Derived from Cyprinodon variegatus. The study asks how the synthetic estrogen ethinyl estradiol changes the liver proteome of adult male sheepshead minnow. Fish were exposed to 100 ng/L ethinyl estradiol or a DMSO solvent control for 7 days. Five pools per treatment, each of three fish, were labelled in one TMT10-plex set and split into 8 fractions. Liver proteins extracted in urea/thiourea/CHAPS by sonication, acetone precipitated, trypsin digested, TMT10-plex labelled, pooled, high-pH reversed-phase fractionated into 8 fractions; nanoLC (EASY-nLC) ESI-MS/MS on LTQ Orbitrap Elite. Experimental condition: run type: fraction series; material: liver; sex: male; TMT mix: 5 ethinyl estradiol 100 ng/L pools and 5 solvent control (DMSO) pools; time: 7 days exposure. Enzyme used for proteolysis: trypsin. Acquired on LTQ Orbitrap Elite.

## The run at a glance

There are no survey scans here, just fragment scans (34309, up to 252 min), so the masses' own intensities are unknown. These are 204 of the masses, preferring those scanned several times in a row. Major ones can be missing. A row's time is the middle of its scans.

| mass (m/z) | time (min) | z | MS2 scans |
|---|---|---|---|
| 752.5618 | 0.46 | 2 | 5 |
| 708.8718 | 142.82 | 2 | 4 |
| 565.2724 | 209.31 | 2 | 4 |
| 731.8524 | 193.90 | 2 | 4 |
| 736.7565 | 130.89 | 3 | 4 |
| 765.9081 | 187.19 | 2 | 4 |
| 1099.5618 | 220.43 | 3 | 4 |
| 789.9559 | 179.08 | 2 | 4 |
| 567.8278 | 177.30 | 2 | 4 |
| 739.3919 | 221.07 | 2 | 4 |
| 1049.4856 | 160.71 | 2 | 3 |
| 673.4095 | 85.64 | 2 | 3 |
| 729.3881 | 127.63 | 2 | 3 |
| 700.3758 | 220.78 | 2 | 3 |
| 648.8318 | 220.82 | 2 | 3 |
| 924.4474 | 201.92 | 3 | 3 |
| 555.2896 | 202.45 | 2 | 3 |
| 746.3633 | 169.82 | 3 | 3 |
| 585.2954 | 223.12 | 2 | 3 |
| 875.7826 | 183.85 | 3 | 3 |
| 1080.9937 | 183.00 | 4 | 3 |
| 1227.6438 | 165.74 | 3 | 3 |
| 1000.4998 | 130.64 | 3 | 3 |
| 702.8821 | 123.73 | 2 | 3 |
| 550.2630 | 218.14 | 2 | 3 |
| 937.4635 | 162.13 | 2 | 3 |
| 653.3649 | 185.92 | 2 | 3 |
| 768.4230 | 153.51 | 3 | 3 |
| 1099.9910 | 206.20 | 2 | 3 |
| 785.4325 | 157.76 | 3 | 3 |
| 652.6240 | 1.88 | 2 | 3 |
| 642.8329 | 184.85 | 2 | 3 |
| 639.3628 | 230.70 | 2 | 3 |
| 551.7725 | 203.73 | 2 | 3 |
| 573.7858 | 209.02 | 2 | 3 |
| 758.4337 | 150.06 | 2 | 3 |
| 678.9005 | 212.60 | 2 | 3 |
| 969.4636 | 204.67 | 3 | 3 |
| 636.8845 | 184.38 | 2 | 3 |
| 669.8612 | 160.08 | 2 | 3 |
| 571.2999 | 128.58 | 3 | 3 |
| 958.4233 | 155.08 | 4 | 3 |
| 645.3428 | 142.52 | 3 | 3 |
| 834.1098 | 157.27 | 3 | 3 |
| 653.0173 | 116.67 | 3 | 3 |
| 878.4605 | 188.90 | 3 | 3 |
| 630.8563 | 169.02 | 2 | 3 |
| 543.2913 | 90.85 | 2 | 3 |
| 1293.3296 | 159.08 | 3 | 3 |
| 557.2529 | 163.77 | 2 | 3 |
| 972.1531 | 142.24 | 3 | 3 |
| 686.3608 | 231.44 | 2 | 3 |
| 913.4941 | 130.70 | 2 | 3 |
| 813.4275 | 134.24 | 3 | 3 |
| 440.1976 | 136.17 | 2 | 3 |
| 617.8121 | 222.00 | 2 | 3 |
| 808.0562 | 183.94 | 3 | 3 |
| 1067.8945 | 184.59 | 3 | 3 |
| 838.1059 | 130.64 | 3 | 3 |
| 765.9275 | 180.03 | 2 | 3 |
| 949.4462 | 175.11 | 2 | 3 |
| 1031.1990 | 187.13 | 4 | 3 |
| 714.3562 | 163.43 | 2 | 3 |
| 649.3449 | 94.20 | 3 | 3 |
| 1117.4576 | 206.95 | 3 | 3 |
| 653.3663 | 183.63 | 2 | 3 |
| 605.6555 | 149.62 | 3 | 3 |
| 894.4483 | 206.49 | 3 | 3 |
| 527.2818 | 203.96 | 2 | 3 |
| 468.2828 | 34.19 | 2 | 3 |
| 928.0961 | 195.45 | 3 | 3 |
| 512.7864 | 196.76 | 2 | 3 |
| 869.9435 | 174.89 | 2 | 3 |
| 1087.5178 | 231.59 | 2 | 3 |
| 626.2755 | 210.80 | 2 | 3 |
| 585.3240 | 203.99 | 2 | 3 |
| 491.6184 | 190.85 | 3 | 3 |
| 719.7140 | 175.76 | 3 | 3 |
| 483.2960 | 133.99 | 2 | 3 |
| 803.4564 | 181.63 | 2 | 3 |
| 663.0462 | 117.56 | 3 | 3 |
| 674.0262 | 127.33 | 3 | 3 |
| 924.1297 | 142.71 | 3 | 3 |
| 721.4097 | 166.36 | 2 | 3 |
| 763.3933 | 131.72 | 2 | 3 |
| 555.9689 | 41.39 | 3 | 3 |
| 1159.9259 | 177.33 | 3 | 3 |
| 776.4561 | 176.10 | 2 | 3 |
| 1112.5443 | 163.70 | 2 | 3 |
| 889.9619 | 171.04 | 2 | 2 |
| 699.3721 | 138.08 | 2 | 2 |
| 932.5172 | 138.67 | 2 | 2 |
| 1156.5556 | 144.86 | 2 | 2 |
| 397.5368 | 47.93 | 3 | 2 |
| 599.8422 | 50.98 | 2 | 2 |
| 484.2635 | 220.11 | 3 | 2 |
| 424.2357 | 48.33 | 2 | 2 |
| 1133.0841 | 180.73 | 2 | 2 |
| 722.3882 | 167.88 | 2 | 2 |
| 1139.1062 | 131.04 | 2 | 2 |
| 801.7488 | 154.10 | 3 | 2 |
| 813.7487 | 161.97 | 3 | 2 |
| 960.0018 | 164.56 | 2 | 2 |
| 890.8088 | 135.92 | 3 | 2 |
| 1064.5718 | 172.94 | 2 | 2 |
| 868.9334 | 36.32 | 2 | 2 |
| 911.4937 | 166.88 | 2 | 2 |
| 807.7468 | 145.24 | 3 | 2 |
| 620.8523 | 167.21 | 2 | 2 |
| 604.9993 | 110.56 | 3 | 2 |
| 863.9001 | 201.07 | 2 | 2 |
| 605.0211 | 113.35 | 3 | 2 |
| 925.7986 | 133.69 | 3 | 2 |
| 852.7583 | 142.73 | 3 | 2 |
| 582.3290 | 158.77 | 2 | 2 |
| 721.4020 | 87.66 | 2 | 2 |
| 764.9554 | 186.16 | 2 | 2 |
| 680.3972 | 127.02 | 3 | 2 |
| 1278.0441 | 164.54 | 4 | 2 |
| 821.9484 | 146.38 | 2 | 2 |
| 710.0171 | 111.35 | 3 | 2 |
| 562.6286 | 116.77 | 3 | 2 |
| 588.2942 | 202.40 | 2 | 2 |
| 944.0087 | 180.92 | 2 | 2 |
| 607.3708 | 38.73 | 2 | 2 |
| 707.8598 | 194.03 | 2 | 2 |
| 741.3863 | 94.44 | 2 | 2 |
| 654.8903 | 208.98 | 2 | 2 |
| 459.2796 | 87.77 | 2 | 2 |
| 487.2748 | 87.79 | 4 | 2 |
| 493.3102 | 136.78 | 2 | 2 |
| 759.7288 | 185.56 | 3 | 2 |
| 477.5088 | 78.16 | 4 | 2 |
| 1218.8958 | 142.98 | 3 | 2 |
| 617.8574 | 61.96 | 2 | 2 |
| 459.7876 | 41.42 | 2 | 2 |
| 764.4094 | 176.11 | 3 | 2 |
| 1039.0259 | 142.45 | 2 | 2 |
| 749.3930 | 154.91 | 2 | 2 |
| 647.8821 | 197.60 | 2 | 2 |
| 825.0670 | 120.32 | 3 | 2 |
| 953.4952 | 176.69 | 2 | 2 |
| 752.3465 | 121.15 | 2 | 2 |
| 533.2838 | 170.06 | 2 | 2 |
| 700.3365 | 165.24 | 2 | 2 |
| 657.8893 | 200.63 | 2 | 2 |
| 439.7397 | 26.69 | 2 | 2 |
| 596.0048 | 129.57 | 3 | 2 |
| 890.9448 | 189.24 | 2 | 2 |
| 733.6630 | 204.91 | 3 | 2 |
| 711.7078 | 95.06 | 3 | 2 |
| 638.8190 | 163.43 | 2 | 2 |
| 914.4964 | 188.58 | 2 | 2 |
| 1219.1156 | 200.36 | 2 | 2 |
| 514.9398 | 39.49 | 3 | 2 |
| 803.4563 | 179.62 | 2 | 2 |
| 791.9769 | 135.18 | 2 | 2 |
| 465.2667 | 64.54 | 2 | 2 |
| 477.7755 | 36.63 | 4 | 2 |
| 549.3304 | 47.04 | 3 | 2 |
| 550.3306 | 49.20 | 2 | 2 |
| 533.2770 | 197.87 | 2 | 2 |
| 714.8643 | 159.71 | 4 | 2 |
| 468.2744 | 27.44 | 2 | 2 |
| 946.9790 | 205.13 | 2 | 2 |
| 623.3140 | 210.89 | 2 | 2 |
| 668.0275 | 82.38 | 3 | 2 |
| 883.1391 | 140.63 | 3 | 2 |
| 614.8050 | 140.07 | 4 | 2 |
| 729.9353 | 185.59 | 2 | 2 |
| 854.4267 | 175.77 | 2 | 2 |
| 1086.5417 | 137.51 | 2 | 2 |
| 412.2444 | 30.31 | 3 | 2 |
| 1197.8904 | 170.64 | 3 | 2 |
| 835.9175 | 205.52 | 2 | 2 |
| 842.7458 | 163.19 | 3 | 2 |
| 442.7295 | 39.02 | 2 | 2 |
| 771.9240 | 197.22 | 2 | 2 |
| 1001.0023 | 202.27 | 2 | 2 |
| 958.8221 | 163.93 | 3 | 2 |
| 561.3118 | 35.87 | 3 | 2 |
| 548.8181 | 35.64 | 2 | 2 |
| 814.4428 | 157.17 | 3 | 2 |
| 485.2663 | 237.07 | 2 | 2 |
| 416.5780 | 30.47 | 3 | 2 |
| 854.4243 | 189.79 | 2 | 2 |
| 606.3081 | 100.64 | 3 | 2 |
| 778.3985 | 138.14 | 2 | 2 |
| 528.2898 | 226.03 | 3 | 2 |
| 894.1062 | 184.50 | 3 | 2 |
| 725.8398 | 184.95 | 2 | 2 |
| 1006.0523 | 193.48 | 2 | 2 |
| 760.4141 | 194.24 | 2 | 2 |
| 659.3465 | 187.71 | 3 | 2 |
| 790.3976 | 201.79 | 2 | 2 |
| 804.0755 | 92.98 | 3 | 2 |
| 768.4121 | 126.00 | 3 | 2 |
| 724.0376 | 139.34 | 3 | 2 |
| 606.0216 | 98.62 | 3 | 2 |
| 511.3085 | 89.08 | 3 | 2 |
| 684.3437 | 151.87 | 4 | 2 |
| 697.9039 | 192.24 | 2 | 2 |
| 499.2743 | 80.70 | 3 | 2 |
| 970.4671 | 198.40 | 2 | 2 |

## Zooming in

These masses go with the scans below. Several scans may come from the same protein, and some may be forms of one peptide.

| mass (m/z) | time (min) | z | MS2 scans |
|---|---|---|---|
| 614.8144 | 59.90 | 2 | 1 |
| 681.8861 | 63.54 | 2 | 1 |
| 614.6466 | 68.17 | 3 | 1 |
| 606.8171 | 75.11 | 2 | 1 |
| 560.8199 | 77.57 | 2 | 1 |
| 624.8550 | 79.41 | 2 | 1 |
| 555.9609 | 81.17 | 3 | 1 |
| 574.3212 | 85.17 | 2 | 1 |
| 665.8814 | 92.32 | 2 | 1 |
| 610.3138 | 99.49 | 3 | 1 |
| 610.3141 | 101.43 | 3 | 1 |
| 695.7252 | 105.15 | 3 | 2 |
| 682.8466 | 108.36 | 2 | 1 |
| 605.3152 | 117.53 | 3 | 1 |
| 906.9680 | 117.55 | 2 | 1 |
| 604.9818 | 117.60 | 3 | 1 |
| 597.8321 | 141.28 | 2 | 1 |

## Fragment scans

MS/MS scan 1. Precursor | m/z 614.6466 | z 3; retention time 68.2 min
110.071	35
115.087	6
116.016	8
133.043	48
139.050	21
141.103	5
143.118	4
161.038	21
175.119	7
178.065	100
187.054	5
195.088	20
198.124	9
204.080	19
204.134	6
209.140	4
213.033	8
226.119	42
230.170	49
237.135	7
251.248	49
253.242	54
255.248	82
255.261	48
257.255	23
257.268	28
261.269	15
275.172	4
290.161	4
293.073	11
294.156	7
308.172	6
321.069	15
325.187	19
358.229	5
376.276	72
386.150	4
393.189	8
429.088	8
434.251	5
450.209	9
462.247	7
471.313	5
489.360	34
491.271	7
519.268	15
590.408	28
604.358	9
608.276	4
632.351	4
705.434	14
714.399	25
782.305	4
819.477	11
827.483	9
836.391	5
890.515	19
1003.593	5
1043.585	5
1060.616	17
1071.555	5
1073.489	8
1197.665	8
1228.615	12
Annotation:
y_1 376.28
cleaved tag 230.17
a_1 133.04
immonium H 110.07
y_2 489.36
y_3 590.41
int PQV 325.19
y_6 890.52
y_8 1060.62
int PQVHG 519.27
b_2 321.07
y_4 705.43
a_2 293.07
y_5 819.48
int VHG 294.16
int PQVH 462.25
int HGI 308.17
y_7 1003.59
y_8-NH3 1043.59
int PQVHGI 632.35
int C[+57.0215]PQ 386.15
b_6 782.31
Ranked matches:
#1 C[+57.0215]C[+57.0215]PQVHGIANDTIK[+229.1629] 99%
Protein: Histidine ammonia-lyase (A0A3Q2DZE0)

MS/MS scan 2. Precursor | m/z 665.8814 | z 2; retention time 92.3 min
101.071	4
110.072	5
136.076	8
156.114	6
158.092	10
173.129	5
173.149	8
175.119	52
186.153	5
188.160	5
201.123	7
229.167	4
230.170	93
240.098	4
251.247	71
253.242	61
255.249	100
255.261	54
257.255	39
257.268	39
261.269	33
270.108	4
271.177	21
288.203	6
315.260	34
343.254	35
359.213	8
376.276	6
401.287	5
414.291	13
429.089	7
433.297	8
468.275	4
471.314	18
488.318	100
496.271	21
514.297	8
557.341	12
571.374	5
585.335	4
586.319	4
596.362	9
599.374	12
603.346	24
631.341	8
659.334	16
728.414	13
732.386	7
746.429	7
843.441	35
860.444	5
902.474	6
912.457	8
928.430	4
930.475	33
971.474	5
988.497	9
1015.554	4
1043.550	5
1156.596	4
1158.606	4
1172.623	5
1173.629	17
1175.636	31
Annotation:
y_4 488.32
cleaved tag 230.17
y_1 175.12
b_1 343.25
b_5 843.44
a_1 315.26
b_6 930.48
y_2-NH3 271.18
b_2 471.31
y_1-NH3 158.09
y_8 988.50
b_6-H2O 912.46
a_6 902.47
y_2 288.20
y_7 860.44
y_3 401.29
y_8-NH3 971.47
b_7 1043.55
immonium Q 101.07
y_5-NH3 585.34
Ranked matches:
#1 [+229.1629]-LQEENSLLR 98%
Protein: Protein fantom-like (A0A3Q2CNW5)

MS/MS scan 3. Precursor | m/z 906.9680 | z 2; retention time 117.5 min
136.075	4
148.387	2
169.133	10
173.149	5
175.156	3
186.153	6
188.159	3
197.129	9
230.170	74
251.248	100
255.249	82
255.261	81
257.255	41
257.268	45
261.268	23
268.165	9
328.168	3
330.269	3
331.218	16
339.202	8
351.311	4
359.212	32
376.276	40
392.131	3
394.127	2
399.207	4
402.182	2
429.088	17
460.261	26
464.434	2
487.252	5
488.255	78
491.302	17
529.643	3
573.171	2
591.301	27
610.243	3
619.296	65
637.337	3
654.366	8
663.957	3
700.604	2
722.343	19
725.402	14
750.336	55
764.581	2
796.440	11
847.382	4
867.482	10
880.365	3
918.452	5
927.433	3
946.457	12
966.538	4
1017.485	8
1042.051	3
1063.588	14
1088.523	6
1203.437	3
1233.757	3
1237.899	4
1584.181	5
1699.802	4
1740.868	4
Annotation:
b_2 488.26
cleaved tag 230.17
b_3 619.30
b_4 750.34
y_1 376.28
b_1 359.21
a_3 591.30
a_2 460.26
a_4 722.34
y_2 491.30
a_1 331.22
y_4 725.40
y_8 1063.59
b_6 946.46
y_5 796.44
int PV-CO 169.13
y_6 867.48
int PV 197.13
int PVA 268.17
b_7 1017.49
y_3 654.37
int PVAA 339.20
b_8 1088.52
y_7 966.54
int MPVA 399.21
immonium Y 136.08
b_5 847.38
int MPV 328.17
int EMM 392.13
y_3-NH3 637.34
Ranked matches:
#1 [+229.1629]-EEMMPVAAAYDK[+229.1629] 99%
Protein: Acyl-CoA dehydrogenase/oxidase N-terminal domain-containing protein (A0A3Q2EBM9)

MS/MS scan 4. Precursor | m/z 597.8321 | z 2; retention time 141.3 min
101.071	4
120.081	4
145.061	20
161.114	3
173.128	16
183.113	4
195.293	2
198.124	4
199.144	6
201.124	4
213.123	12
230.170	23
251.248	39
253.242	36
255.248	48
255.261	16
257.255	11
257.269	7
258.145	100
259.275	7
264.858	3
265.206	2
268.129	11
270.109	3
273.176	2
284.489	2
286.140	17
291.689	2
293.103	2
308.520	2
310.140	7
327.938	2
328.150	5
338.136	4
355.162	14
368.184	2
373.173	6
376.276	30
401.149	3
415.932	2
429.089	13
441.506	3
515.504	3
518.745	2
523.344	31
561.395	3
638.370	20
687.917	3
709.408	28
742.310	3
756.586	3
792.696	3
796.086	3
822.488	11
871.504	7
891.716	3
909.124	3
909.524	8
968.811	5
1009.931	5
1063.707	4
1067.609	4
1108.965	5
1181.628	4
Annotation: no assignments
Ranked matches: not identified

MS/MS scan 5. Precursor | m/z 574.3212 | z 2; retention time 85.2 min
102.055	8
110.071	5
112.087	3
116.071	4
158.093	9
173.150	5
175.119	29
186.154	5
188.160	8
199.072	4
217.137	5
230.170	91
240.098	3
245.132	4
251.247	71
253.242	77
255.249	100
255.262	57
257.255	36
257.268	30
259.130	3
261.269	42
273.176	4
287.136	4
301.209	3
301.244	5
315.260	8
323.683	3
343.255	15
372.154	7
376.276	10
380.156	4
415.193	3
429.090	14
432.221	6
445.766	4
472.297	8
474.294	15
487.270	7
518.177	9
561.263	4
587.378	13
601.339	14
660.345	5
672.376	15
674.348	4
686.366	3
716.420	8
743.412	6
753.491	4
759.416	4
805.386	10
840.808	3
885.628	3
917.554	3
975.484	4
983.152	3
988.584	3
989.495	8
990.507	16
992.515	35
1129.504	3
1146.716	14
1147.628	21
Annotation:
cleaved tag 230.17
y_1 175.12
parent 1147.63
b_2 474.29
b_1 343.26
b_3 587.38
y_6 805.39
y_1-NH3 158.09
a_1 315.26
immonium E 102.06
b_4 716.42
y_3 432.22
y_2-NH3 287.14
y_5 674.35
y_4 561.26
y_3-NH3 415.19
immonium R-NH3 112.09
Ranked matches:
#1 [+229.1629]-IMLEQER 90%
Protein: Kinesin-like protein (A0A3Q2GGG4)

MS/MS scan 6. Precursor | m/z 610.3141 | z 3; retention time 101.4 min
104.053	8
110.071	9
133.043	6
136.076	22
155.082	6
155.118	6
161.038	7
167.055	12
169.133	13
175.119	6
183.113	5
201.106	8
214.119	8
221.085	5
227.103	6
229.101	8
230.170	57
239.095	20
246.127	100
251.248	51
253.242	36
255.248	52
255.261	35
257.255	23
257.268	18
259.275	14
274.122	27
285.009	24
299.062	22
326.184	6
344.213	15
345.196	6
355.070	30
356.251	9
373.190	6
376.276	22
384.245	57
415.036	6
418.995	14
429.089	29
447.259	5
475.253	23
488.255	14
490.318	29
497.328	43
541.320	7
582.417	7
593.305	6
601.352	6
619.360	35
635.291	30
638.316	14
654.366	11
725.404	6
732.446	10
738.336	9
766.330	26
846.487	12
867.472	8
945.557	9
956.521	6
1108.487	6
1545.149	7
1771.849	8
Against scan 3, the neutral mass is about 16.00 Da heavier. Recurring here: scan 3's b_2, y_1, y_3, y_4 and y_6. Shifted by that mass: scan 3's b_3 to 635.29, b_4 to 766.33.
Annotation:
cleaved tag 230.17
b_3 635.29
b_4 766.33
y_1 376.28
immonium Y 136.08
b_2 488.26
y_3 654.37
a_4 738.34
immonium M 104.05
y_6 867.47
y_4 725.40
Ranked matches:
#1 [+229.1629]-EEM[+15.9949]MPVAAAYDK[+229.1629] 90%
Protein: Acyl-CoA dehydrogenase/oxidase N-terminal domain-containing protein (A0A3Q2EBM9)

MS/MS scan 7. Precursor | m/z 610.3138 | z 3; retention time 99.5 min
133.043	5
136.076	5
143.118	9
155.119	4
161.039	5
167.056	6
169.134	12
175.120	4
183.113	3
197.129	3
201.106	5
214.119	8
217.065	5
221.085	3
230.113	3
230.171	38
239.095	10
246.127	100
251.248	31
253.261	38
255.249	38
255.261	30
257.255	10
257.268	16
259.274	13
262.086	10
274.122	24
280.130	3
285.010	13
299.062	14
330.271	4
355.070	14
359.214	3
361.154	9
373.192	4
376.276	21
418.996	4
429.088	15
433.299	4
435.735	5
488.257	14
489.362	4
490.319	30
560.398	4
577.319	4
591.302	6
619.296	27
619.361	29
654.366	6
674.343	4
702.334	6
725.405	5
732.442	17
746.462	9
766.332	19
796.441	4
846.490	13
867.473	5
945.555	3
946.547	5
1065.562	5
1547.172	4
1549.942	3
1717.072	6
The same precursor as scan 6, but 2 min earlier. A modification may sit on another residue here, which would move the fragments between the two sites. Shared peaks include that scan's b_2, b_4, y_1, y_3, y_4 and y_6.
Annotation:
cleaved tag 230.17
b_3 619.30
y_1 376.28
b_4 766.33
b_2 488.26
y_3 654.37
b_4-CH4SO 702.33
a_3 591.30
immonium Y 136.08
y_6 867.47
y_4 725.41
y_5 796.44
b_1 359.21
Ranked matches:
#1 [+229.1629]-EEMM[+15.9949]PVAAAYDK[+229.1629] 90%
Protein: Acyl-CoA dehydrogenase/oxidase N-terminal domain-containing protein (A0A3Q2EBM9)

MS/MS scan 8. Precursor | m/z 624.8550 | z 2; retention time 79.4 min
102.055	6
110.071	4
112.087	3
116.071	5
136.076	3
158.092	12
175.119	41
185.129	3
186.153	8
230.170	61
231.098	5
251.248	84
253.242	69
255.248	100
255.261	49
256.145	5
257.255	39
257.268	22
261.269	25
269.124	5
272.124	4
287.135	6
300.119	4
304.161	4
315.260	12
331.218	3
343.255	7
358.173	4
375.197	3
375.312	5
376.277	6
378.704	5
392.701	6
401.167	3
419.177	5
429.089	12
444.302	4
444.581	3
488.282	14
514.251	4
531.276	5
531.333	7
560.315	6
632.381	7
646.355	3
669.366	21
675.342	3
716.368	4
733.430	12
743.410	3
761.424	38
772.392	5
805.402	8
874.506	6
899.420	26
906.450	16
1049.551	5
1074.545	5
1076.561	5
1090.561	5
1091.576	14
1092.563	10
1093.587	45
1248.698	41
Annotation:
cleaved tag 230.17
y_1 175.12
parent 1248.70
b_5 761.42
y_8 906.45
y_4 488.28
y_1-NH3 158.09
a_1 315.26
a_5 733.43
y_7 805.40
b_4 632.38
b_1 343.26
b_3 531.33
immonium E 102.06
y_2-NH3 287.14
b_6 874.51
int TSTE 419.18
y_2 304.16
b_2 444.30
y_3-NH3 358.17
b_5-H2O 743.41
y_3 375.20
immonium R-NH3 112.09
Ranked matches:
#1 [+229.1629]-LTSTELAER 99%
Protein: Metaxin 2 (A0A3Q2DSL8)

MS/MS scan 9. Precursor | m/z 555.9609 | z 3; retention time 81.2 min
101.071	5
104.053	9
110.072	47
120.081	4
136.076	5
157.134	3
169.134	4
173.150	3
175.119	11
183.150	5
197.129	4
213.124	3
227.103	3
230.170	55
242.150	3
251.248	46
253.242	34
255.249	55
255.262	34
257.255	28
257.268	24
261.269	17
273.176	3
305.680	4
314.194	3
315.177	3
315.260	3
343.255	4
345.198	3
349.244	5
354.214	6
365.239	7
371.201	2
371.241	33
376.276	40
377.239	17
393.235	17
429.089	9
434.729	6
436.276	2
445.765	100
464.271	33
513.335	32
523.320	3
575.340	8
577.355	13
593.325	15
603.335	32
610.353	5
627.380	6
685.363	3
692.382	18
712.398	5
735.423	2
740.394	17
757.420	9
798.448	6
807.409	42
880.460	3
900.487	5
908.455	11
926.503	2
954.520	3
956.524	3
Annotation:
cleaved tag 230.17
immonium H 110.07
b_5 807.41
y_1 376.28
b_2 464.27
y_2 513.34
b_4 692.38
b_1 393.24
b_3 577.36
b_6 908.46
immonium M 104.05
a_1 365.24
y_3 627.38
immonium Y 136.08
y_3-NH3 610.35
y_3-NH3²⁺ 305.68
a_6 880.46
y_3²⁺ 314.19
a_2 436.28
y_4-NH3²⁺ 371.20
Ranked matches:
#1 [+229.1629]-YAIDDTMNHK[+229.1629] 99%
Protein: Mitochondrial carrier homolog 2 (A0A3Q2E5F9)
Probably mixed in: [+229.1629]-FPEHQLQADPVR, 3+, precursor 555.97. Ions: y_1 175.12, y_3 371.24, b_3 603.34, y_6 685.36, b_4 740.39, y_7 798.45, y_8 926.50

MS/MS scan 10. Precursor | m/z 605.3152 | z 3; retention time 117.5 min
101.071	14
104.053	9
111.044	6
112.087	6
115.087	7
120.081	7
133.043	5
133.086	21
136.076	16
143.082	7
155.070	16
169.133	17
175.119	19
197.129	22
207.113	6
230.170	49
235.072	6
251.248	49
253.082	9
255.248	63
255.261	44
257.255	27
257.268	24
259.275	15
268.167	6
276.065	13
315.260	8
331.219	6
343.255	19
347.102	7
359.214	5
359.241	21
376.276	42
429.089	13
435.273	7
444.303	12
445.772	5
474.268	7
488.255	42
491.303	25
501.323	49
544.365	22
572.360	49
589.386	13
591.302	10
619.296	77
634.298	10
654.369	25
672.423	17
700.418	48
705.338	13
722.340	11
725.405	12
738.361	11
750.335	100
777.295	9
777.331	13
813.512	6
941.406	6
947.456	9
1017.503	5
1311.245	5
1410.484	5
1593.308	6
Annotation:
b_4 750.34
b_3 619.30
cleaved tag 230.17
y_1 376.28
b_2 488.26
y_3 654.37
y_2 491.30
immonium Y 136.08
y_4 725.41
a_4 722.34
a_3 591.30
immonium M 104.05
int PVA 268.17
a_1 331.22
b_1 359.21
b_7 1017.50
Ranked matches:
#1 [+229.1629]-EEMMPVAAAYDK[+229.1629] at M+1 99%
Protein: Acyl-CoA dehydrogenase/oxidase N-terminal domain-containing protein (A0A3Q2EBM9)

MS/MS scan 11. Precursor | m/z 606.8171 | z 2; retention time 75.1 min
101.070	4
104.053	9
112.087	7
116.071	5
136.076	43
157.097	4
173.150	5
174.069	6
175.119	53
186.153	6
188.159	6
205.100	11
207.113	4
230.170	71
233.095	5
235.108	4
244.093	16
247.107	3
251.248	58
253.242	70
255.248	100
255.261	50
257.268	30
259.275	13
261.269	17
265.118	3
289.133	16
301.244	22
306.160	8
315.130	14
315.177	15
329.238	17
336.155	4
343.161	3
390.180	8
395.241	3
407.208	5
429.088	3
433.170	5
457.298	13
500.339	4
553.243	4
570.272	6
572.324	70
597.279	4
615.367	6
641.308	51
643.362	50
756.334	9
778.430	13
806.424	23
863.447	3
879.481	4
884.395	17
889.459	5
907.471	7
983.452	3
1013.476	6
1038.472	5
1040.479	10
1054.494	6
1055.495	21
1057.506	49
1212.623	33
Annotation:
cleaved tag 230.17
b_3 572.32
y_1 175.12
y_5 641.31
b_4 643.36
immonium Y 136.08
parent 1212.62
b_5 806.42
a_1 301.24
y_7 884.40
b_1 329.24
y_2-NH3 289.13
int QDA 315.13
b_2 457.30
a_5 778.43
y_6 756.33
immonium M 104.05
y_3-NH3 390.18
y_2 306.16
b_6 907.47
immonium R-NH3 112.09
a_4 615.37
y_4 570.27
y_3 407.21
b_6-H2O 889.46
int AYT 336.16
immonium Q 101.07
y_4-NH3 553.24
a_6 879.48
Ranked matches:
#1 [+229.1629]-VQDAYTMR 99%
Protein: Histidine ammonia-lyase (A0A3Q2DZE0)

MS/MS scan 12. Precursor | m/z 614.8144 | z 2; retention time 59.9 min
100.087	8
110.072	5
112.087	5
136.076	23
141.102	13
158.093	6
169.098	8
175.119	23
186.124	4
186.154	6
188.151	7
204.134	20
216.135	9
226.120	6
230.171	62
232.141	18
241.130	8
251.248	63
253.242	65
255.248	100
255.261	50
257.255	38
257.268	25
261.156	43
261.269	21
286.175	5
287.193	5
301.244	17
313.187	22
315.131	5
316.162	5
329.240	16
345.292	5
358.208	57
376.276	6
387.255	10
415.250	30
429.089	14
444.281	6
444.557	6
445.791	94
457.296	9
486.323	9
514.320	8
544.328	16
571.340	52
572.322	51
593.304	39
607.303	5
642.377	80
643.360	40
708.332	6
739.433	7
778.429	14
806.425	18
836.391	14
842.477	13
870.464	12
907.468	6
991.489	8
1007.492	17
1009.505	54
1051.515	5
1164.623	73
Against scan 11, the neutral mass is about 15.99 Da heavier. Recurring here: that scan's b_1, b_2, b_3, b_4, b_5, b_6 and y_1.
Annotation:
cleaved tag 230.17
b_3 572.32
b_4 643.36
y_5-CH4SO 593.30
immonium Y 136.08
y_1 175.12
b_5 806.43
a_1 301.24
a_3 544.33
b_1 329.24
y_7-CH4SO 836.39
a_5 778.43
b_2 457.30
y_6-CH4SO 708.33
b_6 907.47
y_1-NH3 158.09
immonium R-NH3 112.09
Ranked matches:
#1 [+229.1629]-VQDAYTM[+15.9949]R 99%
Protein: Histidine ammonia-lyase (A0A3Q2DZE0)

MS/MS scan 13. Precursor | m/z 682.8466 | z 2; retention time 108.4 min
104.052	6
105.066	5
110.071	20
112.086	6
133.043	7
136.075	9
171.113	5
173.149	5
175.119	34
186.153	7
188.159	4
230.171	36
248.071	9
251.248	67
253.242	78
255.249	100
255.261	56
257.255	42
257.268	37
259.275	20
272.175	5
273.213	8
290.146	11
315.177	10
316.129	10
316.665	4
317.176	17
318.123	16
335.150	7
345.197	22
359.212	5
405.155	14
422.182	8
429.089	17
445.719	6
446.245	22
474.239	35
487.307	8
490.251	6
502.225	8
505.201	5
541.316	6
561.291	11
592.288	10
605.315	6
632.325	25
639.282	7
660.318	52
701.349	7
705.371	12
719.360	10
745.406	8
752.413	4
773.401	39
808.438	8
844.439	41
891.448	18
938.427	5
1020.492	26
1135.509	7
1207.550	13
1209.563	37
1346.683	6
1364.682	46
Annotation:
b_3 660.32
parent 1364.68
b_5 844.44
b_4 773.40
cleaved tag 230.17
b_2 474.24
y_1 175.12
y_8 1020.49
a_3 632.33
b_1 345.20
a_2 446.25
y_7 891.45
y_2-NH3 318.12
y_3-NH3 405.16
y_6 705.37
y_5 592.29
y_3 422.18
a_4 745.41
immonium C(cam) 133.04
y_2 335.15
immonium R-NH3 112.09
Ranked matches:
#1 [+229.1629]-DEWLAVSC[+57.0215]R 99%
Protein: Histidine ammonia-lyase (A0A3Q2DZE0)
Probably mixed in: [+229.1629]-EMAASM[+15.9949]MIGELHPDDR, 3+, precursor 683.32. Ions: y_2 290.15, b_2 490.25, y_4 502.23, b_3 561.29, y_5 639.28, b_5 719.36, y_8 938.43

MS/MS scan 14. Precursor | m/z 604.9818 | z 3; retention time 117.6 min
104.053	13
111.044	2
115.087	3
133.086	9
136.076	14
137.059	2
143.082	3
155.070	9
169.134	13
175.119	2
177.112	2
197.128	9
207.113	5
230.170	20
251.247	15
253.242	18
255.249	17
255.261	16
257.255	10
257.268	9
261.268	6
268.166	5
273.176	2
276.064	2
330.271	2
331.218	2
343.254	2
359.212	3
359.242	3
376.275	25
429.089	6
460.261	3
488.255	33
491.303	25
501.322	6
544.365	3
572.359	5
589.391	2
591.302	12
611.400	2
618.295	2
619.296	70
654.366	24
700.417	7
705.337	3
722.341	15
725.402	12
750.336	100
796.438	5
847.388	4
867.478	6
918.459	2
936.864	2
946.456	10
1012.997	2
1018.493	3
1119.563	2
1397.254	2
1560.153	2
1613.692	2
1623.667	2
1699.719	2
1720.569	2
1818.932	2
Same neutral mass as scan 3, at another charge and at about the same time. The peaks in common include that scan's b_5, b_6, y_1, y_2, y_3, y_4, y_5 and y_6.
Annotation:
b_4 750.34
b_3 619.30
b_2 488.26
y_1 376.28
y_2 491.30
y_3 654.37
cleaved tag 230.17
a_4 722.34
immonium Y 136.08
immonium M 104.05
int PV-CO 169.13
y_4 725.40
a_3 591.30
b_6 946.46
int PV 197.13
y_6 867.48
y_5 796.44
int PVA 268.17
b_5 847.39
a_2 460.26
int AA 143.08
int AA-CO 115.09
b_1 359.21
a_1 331.22
a_6 918.46
Ranked matches:
#1 [+229.1629]-EEMMPVAAAYDK[+229.1629] 99%
Protein: Acyl-CoA dehydrogenase/oxidase N-terminal domain-containing protein (A0A3Q2EBM9)

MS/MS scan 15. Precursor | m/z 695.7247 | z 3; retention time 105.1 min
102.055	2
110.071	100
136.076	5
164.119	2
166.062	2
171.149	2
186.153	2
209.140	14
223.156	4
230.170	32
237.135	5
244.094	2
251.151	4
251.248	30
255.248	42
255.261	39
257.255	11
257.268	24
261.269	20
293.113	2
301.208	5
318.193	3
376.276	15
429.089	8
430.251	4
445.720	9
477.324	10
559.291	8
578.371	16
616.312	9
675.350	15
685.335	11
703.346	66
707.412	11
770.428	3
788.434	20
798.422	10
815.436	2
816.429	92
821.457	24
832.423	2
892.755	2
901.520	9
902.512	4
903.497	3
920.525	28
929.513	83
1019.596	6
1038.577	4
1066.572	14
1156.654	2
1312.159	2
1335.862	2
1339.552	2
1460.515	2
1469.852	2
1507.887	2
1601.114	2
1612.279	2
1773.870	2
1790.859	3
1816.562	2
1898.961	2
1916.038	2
Annotation:
immonium H 110.07
b_6 816.43
b_7 929.51
b_5 703.35
cleaved tag 230.17
y_6 920.53
y_5 821.46
a_6 788.43
y_3 578.37
y_1 376.28
a_5 675.35
int HV-CO 209.14
b_8 1066.57
y_4 707.41
b_5-H2O 685.34
y_2 477.32
b_6-H2O 798.42
b_4 616.31
a_7 901.52
b_3 559.29
y_7 1019.60
int HV 237.14
b_1 301.21
a_8 1038.58
b_2 430.25
int LH-CO 223.16
y_6-H2O 902.51
int LH 251.15
y_6-NH3 903.50
immonium E 102.06
y_11 1469.85
y_8 1156.65
int NE 244.09
Ranked matches:
#1 [+229.1629]-AEEGSLLHVVNETTK[+229.1629] 99%
Protein: Mitochondrial carrier homolog 2 (A0A3Q2E5F9)

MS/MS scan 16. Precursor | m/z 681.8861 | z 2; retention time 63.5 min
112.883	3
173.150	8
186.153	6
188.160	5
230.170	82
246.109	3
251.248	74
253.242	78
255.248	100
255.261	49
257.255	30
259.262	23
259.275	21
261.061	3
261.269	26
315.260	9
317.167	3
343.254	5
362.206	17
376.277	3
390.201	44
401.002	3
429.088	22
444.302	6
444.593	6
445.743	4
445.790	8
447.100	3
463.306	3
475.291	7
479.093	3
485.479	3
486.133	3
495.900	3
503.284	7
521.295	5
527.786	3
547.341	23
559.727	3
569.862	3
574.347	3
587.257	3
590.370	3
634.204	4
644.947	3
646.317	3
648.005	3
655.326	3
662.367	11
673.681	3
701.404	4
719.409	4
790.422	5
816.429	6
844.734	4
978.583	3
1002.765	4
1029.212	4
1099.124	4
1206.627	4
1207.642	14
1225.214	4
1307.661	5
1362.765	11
Annotation:
cleaved tag 230.17
y_3 547.34
parent 1362.77
y_4 662.37
a_1 315.26
b_2 444.30
b_5 816.43
y_5 790.42
b_1 343.25
b_4 701.40
y_1 376.28
Ranked matches:
#1 [+229.1629]-ITEQN[+0.9840]GNK[+229.1629] 85%
Protein: Protein-glutamine gamma-glutamyltransferase K (A0A3Q2DTV0)

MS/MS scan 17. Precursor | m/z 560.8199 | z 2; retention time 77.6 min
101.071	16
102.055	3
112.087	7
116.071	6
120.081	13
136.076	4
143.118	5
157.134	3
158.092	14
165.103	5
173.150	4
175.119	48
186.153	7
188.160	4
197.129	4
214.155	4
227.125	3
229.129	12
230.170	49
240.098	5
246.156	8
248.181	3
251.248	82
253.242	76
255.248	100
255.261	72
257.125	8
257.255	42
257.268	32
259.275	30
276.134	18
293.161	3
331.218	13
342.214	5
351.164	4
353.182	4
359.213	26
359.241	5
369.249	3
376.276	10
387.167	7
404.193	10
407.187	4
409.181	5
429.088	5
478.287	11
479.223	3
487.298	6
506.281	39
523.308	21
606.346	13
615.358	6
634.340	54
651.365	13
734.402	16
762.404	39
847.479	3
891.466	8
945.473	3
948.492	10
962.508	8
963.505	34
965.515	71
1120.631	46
Annotation:
b_3 634.34
cleaved tag 230.17
y_1 175.12
parent 1120.63
b_2 506.28
b_4 762.40
b_1 359.21
immonium Q 101.07
a_4 734.40
y_1-NH3 158.09
a_3 606.35
immonium F 120.08
a_1 331.22
y_2-NH3 229.13
a_2 478.29
int FQQ 404.19
y_2 246.16
immonium R-NH3 112.09
y_5 615.36
y_4 487.30
y_3 359.24
y_3-NH3 342.21
immonium E 102.06
Ranked matches:
#1 [+229.1629]-EFQQLAR 99%
Protein: Acyl-CoA dehydrogenase/oxidase N-terminal domain-containing protein (A0A3Q2EBM9)

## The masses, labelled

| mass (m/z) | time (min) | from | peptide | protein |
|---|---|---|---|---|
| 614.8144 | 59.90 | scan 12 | [+229.1629]-VQDAYTM[+15.9949]R | Histidine ammonia-lyase (A0A3Q2DZE0) |
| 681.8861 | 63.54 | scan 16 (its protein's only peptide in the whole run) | [+229.1629]-ITEQN[+0.9840]GNK[+229.1629] | Protein-glutamine gamma-glutamyltransferase K (A0A3Q2DTV0) (rests on one peptide) |
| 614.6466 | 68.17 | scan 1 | C[+57.0215]C[+57.0215]PQVHGIANDTIK[+229.1629] | Histidine ammonia-lyase (A0A3Q2DZE0) |
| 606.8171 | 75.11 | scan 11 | [+229.1629]-VQDAYTMR | Histidine ammonia-lyase (A0A3Q2DZE0) |
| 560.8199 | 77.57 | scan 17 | [+229.1629]-EFQQLAR | Acyl-CoA dehydrogenase/oxidase N-terminal domain-containing protein (A0A3Q2EBM9) |
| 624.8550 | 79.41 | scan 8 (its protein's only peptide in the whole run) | [+229.1629]-LTSTELAER | Metaxin 2 (A0A3Q2DSL8) (rests on one peptide) |
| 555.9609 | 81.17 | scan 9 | [+229.1629]-YAIDDTMNHK[+229.1629] | Mitochondrial carrier homolog 2 (A0A3Q2E5F9) |
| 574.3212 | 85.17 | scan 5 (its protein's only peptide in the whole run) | [+229.1629]-IMLEQER | Kinesin-like protein (A0A3Q2GGG4) (rests on one peptide) |
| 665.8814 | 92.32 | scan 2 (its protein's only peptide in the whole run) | [+229.1629]-LQEENSLLR | Protein fantom-like (A0A3Q2CNW5) (rests on one peptide) |
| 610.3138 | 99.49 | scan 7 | [+229.1629]-EEMM[+15.9949]PVAAAYDK[+229.1629] | Acyl-CoA dehydrogenase/oxidase N-terminal domain-containing protein (A0A3Q2EBM9) |
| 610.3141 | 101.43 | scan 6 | [+229.1629]-EEM[+15.9949]MPVAAAYDK[+229.1629] | Acyl-CoA dehydrogenase/oxidase N-terminal domain-containing protein (A0A3Q2EBM9) |
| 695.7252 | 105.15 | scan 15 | [+229.1629]-AEEGSLLHVVNETTK[+229.1629] | Mitochondrial carrier homolog 2 (A0A3Q2E5F9) |
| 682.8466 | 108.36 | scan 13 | [+229.1629]-DEWLAVSC[+57.0215]R | Histidine ammonia-lyase (A0A3Q2DZE0) |
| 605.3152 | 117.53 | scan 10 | [+229.1629]-EEMMPVAAAYDK[+229.1629] at M+1 | Acyl-CoA dehydrogenase/oxidase N-terminal domain-containing protein (A0A3Q2EBM9) |
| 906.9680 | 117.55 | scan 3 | [+229.1629]-EEMMPVAAAYDK[+229.1629] | Acyl-CoA dehydrogenase/oxidase N-terminal domain-containing protein (A0A3Q2EBM9) |
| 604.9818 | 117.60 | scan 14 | [+229.1629]-EEMMPVAAAYDK[+229.1629] | Acyl-CoA dehydrogenase/oxidase N-terminal domain-containing protein (A0A3Q2EBM9) |
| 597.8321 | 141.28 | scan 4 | unknown | - |

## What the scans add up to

- Scans 1, 11, 12 and 13: 3 peptides of Histidine ammonia-lyase (A0A3Q2DZE0). These scans cover residues 10-18 and 391-412 of its 654 residues.
- Scans 3, 6, 7, 10, 14 and 17: 2 peptides of Acyl-CoA dehydrogenase/oxidase N-terminal domain-containing protein (A0A3Q2EBM9). These scans cover residues 49-55 and 60-71 of its 137 residues.
- Scans 9 and 15: 2 peptides of Mitochondrial carrier homolog 2 (A0A3Q2E5F9). These scans cover residues 110-124 and 204-213 of its 301 residues.